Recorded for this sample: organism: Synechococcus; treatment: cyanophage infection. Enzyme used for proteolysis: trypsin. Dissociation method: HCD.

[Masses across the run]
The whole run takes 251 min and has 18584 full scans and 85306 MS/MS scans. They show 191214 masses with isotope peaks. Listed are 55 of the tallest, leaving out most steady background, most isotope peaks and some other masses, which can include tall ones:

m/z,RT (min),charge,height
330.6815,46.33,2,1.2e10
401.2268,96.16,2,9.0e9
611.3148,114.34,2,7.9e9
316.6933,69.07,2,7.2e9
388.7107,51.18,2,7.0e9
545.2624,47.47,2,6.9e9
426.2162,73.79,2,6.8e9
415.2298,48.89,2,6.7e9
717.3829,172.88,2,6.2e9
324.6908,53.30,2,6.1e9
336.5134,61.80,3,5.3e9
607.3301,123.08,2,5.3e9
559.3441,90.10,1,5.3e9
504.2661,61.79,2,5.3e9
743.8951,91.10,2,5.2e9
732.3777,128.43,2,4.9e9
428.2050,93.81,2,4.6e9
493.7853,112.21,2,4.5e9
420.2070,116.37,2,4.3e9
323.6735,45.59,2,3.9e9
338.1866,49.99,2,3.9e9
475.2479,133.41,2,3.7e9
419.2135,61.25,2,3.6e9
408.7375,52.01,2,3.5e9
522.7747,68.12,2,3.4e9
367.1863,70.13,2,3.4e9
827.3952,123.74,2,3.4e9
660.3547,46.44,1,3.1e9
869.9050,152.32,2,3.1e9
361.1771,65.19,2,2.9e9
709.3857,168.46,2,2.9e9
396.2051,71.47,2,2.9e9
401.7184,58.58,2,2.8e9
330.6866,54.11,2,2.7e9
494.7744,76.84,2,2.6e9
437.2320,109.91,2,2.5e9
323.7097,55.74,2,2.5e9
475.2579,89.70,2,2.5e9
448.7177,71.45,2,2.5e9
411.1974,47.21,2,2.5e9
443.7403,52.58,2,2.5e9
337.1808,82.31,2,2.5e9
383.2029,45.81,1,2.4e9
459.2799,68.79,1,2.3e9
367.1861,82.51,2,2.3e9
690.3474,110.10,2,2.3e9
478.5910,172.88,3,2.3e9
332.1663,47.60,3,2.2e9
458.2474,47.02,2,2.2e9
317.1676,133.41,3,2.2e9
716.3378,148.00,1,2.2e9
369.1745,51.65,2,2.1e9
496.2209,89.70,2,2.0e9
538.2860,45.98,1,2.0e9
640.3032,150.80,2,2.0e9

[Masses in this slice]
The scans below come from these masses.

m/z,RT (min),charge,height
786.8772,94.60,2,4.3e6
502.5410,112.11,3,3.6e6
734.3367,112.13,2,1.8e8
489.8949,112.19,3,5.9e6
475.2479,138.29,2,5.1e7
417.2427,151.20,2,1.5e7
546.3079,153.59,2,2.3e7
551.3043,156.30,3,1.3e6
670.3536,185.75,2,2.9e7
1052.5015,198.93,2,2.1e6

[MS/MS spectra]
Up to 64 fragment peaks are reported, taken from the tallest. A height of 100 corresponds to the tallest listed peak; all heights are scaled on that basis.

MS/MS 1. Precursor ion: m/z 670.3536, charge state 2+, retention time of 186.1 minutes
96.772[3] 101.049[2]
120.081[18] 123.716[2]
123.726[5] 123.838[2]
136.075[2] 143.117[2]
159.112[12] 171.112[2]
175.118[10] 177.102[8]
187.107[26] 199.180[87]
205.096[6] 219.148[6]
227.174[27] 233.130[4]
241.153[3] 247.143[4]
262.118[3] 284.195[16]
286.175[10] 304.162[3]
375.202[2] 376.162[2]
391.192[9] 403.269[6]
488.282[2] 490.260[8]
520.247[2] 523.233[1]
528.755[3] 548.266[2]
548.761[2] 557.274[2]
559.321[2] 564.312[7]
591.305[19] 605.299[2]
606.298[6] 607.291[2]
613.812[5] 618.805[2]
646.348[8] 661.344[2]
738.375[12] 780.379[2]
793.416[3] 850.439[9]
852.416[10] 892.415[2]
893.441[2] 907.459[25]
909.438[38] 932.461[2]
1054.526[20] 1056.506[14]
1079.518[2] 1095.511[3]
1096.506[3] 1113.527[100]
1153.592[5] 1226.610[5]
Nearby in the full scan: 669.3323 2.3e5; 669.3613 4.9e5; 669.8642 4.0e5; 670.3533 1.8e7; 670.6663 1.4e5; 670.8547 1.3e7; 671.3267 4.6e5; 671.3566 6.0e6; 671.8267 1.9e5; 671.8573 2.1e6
Match: SVVFGGFSAEALR
Probability correct: 99%
What each peak is:
- 120.081: imm. F
- 159.112: a2
- 175.118: y1
- 187.107: b2
- 262.118: FGG internal
- 286.175: b3
- 304.162: VFG internal
- 488.282: y4
- 490.260: b5
- 559.321: y5
- 646.348: y6
- 661.344: parent-18(2+)
- 793.416: y7
- 850.439: y8
- 852.416: b9
- 907.459: y9
- 1054.526: y10
- 1153.592: y11

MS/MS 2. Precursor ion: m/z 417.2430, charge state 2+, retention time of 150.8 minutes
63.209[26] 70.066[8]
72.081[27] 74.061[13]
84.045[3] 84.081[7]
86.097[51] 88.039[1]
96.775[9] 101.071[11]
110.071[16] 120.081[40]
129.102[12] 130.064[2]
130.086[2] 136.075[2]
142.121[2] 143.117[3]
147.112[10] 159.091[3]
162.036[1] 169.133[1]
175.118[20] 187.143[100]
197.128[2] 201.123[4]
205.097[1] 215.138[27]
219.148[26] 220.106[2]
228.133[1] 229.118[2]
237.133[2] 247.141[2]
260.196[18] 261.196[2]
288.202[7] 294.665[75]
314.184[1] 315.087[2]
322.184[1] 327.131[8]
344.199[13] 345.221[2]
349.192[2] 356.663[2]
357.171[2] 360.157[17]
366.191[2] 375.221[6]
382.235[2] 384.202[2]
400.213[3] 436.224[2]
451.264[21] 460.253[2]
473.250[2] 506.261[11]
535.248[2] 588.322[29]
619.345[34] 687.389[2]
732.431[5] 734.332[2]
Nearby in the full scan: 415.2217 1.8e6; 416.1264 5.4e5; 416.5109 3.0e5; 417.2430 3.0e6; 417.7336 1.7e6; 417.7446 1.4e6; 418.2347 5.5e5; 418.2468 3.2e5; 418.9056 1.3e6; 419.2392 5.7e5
Match: no confident match

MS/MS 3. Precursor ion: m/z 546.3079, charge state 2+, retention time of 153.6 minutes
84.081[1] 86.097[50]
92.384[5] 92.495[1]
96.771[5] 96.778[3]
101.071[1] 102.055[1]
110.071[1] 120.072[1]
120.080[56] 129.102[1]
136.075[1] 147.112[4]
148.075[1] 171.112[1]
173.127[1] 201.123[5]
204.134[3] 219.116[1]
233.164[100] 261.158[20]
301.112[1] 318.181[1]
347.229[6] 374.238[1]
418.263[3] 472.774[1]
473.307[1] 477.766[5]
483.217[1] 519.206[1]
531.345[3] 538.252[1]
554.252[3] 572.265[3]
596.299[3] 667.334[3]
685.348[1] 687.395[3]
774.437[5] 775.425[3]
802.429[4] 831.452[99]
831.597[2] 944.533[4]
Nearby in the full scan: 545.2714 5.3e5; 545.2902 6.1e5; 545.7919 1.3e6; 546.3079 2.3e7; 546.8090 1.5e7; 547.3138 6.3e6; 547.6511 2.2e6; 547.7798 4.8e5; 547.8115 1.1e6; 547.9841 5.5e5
Match: FIGGGELASLK
Probability correct: 99%
What each peak is:
- 84.081: imm. K-17
- 86.097: imm. L/I
- 102.055: imm. E
- 120.080: imm. F
- 129.102: y1-18
- 147.112: y1
- 171.112: IG internal
- 173.127: SL-28 internal
- 201.123: SL internal
- 233.164: a2
- 261.158: b2
- 301.112: GGGE internal
- 318.181: b3
- 347.229: y3
- 418.263: y4
- 472.774: y10(2+)
- 531.345: y5
- 774.437: y8
- 831.452: y9
- 944.533: y10

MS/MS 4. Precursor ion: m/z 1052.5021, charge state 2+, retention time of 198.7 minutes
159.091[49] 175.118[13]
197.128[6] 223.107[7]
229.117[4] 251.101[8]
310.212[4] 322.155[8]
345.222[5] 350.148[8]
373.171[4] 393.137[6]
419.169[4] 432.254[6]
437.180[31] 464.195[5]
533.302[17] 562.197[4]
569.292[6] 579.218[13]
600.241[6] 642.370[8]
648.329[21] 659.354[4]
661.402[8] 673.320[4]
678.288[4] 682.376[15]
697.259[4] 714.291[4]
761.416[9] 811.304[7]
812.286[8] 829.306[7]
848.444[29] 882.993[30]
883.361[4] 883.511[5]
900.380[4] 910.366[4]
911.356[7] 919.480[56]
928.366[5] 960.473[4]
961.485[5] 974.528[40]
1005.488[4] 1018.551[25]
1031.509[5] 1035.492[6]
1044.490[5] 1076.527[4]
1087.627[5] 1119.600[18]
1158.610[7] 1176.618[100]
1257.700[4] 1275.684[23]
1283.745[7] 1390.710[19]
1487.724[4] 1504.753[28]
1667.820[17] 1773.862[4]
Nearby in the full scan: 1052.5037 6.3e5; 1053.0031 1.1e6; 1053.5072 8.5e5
Match: SYWYNDVGTVASIDTSGIR
Probability correct: 99%
What each peak is:
- 159.091: imm. W
- 175.118: y1
- 223.107: a2
- 229.117: ID internal
- 251.101: b2
- 322.155: YW-28 internal
- 345.222: y3
- 350.148: YW internal
- 373.171: DVGT internal
- 393.137: YND internal
- 419.169: b3-18
- 432.254: y4
- 437.180: b3
- 533.302: y5
- 579.218: WYND internal
- 600.241: b4
- 648.329: y6
- 697.259: b5-17
- 714.291: b5
- 761.416: y7
- 811.304: b6-18
- 812.286: b6-17
- 829.306: b6
- 848.444: y8
- 910.366: b7-18
- 911.356: b7-17
- 919.480: y9
- 1018.551: y10
- 1119.600: y11
- 1158.610: y12-18
- 1176.618: y12
- 1275.684: y13
- 1390.710: y14
- 1487.724: y15-17
- 1504.753: y15
- 1667.820: y16

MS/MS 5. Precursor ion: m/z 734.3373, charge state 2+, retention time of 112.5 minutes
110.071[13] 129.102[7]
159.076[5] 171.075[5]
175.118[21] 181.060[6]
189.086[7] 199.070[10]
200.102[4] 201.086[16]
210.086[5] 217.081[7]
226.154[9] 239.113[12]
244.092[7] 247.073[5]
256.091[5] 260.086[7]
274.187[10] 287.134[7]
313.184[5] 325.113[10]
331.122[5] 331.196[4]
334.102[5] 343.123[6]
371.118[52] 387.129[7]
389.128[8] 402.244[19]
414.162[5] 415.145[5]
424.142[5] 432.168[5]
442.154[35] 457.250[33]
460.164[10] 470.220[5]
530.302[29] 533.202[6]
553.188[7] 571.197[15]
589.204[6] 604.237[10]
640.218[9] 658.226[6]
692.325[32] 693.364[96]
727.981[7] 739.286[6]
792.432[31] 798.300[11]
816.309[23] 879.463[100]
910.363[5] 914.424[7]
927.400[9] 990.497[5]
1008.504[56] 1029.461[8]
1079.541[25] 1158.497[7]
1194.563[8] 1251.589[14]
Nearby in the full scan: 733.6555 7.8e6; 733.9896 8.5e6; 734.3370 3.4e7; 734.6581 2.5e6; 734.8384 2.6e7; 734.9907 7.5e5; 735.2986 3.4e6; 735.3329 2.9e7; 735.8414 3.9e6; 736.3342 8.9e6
Match: ESGDAESVYQQVR
Probability correct: 99%
What each peak is:
- 175.118: y1
- 189.086: a2
- 199.070: b2-18
- 201.086: AE internal
- 217.081: b2
- 244.092: GDA internal
- 256.091: b3-18
- 260.086: SGD internal
- 274.187: y2
- 331.122: SGDA internal
- 371.118: b4-18
- 389.128: b4
- 402.244: y3
- 432.168: a5
- 442.154: b5-18
- 460.164: b5
- 530.302: y4
- 571.197: b6-18
- 589.204: b6
- 658.226: b7-18
- 693.364: y5
- 792.432: y6
- 879.463: y7
- 990.497: y8-18
- 1008.504: y8
- 1079.541: y9
- 1194.563: y10
- 1251.589: y11

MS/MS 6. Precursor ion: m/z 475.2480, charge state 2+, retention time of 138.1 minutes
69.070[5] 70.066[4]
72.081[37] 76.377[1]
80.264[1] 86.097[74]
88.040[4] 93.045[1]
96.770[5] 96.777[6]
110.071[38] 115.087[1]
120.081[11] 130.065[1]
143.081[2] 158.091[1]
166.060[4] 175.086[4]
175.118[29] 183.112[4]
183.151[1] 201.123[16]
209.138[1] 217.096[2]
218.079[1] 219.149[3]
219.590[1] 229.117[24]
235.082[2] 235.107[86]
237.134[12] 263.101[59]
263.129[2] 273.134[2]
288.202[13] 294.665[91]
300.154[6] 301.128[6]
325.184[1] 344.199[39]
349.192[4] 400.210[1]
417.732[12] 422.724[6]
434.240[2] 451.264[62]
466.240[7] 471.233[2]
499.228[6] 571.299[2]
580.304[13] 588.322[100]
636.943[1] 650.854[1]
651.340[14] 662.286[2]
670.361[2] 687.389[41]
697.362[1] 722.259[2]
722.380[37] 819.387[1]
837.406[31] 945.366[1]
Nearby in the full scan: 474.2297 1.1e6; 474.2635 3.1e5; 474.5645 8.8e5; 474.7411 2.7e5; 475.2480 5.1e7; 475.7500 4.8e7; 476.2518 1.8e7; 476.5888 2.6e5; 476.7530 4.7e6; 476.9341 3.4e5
Match: DFVHYLR
Probability correct: 99%
What each peak is:
- 72.081: imm. V
- 86.097: imm. L/I
- 88.040: a1
- 110.071: imm. H
- 120.081: imm. F
- 158.091: y1-17
- 175.118: y1
- 209.138: VH-28 internal
- 235.107: a2
- 237.134: VH internal
- 263.101: b2
- 273.134: HY-28 internal
- 288.202: y2
- 294.665: y4(2+)
- 301.128: HY internal
- 344.199: y5(2+)
- 417.732: y6(2+)
- 434.240: y3-17
- 451.264: y3
- 466.240: parent-18(2+)
- 471.233: a4
- 499.228: b4
- 571.299: y4-17
- 588.322: y4
- 662.286: b5
- 670.361: y5-17
- 687.389: y5

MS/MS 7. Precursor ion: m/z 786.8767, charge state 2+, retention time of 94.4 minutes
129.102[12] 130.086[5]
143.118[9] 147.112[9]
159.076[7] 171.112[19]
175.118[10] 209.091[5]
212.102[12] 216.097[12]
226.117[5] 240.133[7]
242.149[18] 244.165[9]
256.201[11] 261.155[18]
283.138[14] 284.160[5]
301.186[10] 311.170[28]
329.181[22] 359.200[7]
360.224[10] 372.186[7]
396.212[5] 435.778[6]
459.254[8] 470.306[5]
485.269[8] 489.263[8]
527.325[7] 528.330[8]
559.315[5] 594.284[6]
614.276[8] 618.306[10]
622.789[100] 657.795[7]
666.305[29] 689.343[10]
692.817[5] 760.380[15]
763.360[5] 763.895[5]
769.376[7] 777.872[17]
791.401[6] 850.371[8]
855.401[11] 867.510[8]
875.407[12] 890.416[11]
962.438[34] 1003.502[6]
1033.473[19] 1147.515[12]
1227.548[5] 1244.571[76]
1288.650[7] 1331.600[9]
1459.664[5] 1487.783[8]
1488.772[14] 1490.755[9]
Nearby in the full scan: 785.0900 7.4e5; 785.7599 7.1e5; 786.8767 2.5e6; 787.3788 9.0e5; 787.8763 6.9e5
Match: IGASPNASDAAEEVNK
Probability correct: 99%
What each peak is:
- 129.102: y1-18
- 130.086: y1-17
- 143.118: a2
- 147.112: y1
- 159.076: AS internal
- 171.112: b2
- 212.102: PN internal
- 216.097: GAS internal
- 242.149: b3
- 261.155: y2
- 283.138: PNA internal
- 301.186: a4
- 311.170: b4-18
- 329.181: b4
- 360.224: y3
- 489.263: y4
- 594.284: b7-17
- 614.276: y12-17(2+)
- 618.306: y5
- 622.789: y12(2+)
- 657.795: y13-17(2+)
- 666.305: y13(2+)
- 689.343: y6
- 692.817: y14-18(2+)
- 760.380: y7
- 777.872: parent-18(2+)
- 875.407: y8
- 962.438: y9
- 1033.473: y10
- 1147.515: y11
- 1227.548: y12-17
- 1244.571: y12
- 1331.600: y13
- 1459.664: y15

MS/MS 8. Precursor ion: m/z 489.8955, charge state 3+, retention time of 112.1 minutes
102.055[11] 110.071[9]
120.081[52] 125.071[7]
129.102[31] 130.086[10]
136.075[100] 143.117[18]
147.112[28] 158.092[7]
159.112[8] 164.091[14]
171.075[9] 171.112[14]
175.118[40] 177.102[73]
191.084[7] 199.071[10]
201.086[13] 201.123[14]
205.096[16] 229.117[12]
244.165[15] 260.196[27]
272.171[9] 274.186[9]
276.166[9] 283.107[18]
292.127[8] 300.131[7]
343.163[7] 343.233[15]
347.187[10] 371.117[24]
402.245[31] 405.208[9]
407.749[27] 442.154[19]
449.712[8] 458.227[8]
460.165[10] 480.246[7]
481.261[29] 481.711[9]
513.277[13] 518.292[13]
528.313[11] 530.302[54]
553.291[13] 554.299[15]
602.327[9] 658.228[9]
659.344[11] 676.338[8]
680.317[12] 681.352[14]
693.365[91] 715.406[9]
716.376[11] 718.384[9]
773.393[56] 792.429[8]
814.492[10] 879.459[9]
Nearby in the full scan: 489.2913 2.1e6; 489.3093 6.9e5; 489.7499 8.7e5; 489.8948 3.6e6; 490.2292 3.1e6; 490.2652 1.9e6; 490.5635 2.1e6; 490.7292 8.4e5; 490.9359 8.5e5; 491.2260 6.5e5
Same neutral mass as scan 5, at another charge and at about the same time. The peaks in common include scan 5's b5, y1, y2, y3, y4, y5, y6 and y7.
Match: ESGDAESVYQQVR
Probability correct: 99%
What each peak is:
- 102.055: a1
- 136.075: imm. Y
- 158.092: y1-17
- 175.118: y1
- 199.071: b2-18
- 274.186: y2
- 347.187: y5(2+)
- 371.117: b4-18
- 402.245: y3
- 442.154: b5-18
- 460.165: b5
- 513.277: y4-17
- 530.302: y4
- 658.228: b7-18
- 676.338: y5-17
- 693.365: y5
- 792.429: y6
- 879.459: y7
Likely also present: GFGGMANPVK, 2+, precursor 489.25. Ions: y1 147.112, b2 205.096, y3 343.233, y5 528.313, y7 716.376, y8 773.393

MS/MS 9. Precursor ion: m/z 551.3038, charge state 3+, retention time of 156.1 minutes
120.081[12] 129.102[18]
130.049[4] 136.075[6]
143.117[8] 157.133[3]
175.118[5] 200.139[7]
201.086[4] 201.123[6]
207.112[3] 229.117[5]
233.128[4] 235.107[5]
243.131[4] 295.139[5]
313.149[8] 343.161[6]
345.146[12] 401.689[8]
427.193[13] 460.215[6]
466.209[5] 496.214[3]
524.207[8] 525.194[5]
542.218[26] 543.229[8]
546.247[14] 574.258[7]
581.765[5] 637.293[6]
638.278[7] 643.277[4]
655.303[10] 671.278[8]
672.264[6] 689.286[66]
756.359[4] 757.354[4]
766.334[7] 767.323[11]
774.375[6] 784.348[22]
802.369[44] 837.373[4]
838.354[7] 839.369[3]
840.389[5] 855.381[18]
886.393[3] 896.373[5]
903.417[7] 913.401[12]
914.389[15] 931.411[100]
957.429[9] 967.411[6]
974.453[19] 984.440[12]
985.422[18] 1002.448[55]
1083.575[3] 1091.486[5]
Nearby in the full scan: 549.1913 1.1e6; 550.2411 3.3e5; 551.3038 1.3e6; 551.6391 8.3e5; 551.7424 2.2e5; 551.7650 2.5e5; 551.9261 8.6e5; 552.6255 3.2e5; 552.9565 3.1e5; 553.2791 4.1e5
Match: [Carbamidomethyl]-VADLLVSDVHITANK
Probability correct: 25%
What each peak is:
- 129.102: a1
- 200.139: a2
- 343.161: b3
- 1083.575: y10

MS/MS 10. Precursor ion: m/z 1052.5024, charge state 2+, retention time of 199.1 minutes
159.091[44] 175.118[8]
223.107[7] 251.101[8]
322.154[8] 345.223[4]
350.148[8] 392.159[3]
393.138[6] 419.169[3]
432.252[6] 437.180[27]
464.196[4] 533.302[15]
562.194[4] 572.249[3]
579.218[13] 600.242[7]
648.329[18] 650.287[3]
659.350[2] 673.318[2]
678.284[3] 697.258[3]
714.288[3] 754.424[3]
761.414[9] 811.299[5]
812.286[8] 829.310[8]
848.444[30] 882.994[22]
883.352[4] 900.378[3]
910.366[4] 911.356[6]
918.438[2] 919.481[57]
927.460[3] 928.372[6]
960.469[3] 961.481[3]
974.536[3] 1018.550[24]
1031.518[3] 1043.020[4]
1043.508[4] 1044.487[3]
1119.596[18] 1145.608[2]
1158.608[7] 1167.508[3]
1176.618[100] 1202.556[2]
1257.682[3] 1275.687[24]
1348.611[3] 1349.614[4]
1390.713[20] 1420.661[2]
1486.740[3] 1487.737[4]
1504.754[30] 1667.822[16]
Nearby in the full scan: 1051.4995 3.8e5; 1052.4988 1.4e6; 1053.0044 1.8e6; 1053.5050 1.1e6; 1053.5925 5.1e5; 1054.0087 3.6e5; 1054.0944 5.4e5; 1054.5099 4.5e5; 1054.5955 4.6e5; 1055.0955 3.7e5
The same precursor as scan 4 and at about the same time. The peaks in common include that scan's y9, y10, y11, y12, y13, y14, y15 and y16.
Match: SYWYNDVGTVASIDTSGIR
Probability correct: 99%
What each peak is:
- 159.091: imm. W
- 175.118: y1
- 223.107: a2
- 251.101: b2
- 322.154: YW-28 internal
- 345.223: y3
- 350.148: YW internal
- 393.138: YND internal
- 419.169: b3-18
- 432.252: y4
- 437.180: b3
- 533.302: y5
- 572.249: a4
- 579.218: WYND internal
- 600.242: b4
- 648.329: y6
- 697.258: b5-17
- 714.288: b5
- 761.414: y7
- 811.299: b6-18
- 812.286: b6-17
- 829.310: b6
- 848.444: y8
- 910.366: b7-18
- 911.356: b7-17
- 918.438: y17-18(2+)
- 919.481: y9
- 927.460: y17(2+)
- 928.372: b7
- 1018.550: y10
- 1119.596: y11
- 1158.608: y12-18
- 1167.508: b10-18
- 1176.618: y12
- 1257.682: y13-18
- 1275.687: y13
- 1390.713: y14
- 1486.740: y15-18
- 1487.737: y15-17
- 1504.754: y15
- 1667.822: y16

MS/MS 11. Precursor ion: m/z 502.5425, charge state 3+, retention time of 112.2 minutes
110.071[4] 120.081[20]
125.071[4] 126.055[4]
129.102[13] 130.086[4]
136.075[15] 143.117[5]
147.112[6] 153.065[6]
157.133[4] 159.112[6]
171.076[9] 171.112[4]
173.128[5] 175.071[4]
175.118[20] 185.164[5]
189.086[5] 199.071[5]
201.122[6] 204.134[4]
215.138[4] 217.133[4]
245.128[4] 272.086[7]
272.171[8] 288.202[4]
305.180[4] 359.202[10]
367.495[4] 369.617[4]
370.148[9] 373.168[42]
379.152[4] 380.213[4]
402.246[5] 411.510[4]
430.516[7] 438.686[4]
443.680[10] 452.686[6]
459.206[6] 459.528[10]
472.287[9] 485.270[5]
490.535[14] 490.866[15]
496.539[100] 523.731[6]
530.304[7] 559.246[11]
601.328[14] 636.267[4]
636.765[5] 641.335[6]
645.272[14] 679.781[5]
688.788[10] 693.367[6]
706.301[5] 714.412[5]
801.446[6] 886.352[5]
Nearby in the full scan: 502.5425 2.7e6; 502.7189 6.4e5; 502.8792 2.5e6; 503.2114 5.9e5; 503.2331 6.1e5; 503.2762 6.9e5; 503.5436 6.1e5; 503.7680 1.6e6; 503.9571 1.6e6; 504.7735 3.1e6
Relative to scan 8, this peptide measures about 37.94 Da heavier. Shared peaks include scan 8's y1, y3, y4 and y5.
Match: ESGDAESVYQQVR, carrying a calcium ion in place of two protons (+37.947 Da) at an undetermined site
Probability correct: 90%
What each peak is:
- 136.075: imm. Y
- 175.118: y1
- 189.086: a2
- 199.071: b2-18
- 402.246: y3
- 411.510: y10(3+)
- 430.516: y11(3+)
- 459.528: y12(3+)
- 496.539: parent-18(3+)
- 523.731: y8(2+)
- 530.304: y4
- 559.246: y9(2+)
- 636.267: y11-18(2+)
- 636.765: y11-17(2+)
- 645.272: y11(2+)
- 679.781: y12-18(2+)
- 688.788: y12(2+)
- 693.367: y5

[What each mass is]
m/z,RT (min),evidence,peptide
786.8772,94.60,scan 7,IGASPNASDAAEEVNK
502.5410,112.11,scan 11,ESGDAESVYQQVR with a calcium ion in place of two protons (+37.947 Da) (unlocalised)
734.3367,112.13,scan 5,ESGDAESVYQQVR
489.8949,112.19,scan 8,ESGDAESVYQQVR
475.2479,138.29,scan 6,DFVHYLR
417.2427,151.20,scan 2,unknown
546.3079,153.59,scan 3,FIGGGELASLK
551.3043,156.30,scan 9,[Carbamidomethyl]-VADLLVSDVHITANK (only a guess)
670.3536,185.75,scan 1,SVVFGGFSAEALR
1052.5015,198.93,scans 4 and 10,SYWYNDVGTVASIDTSGIR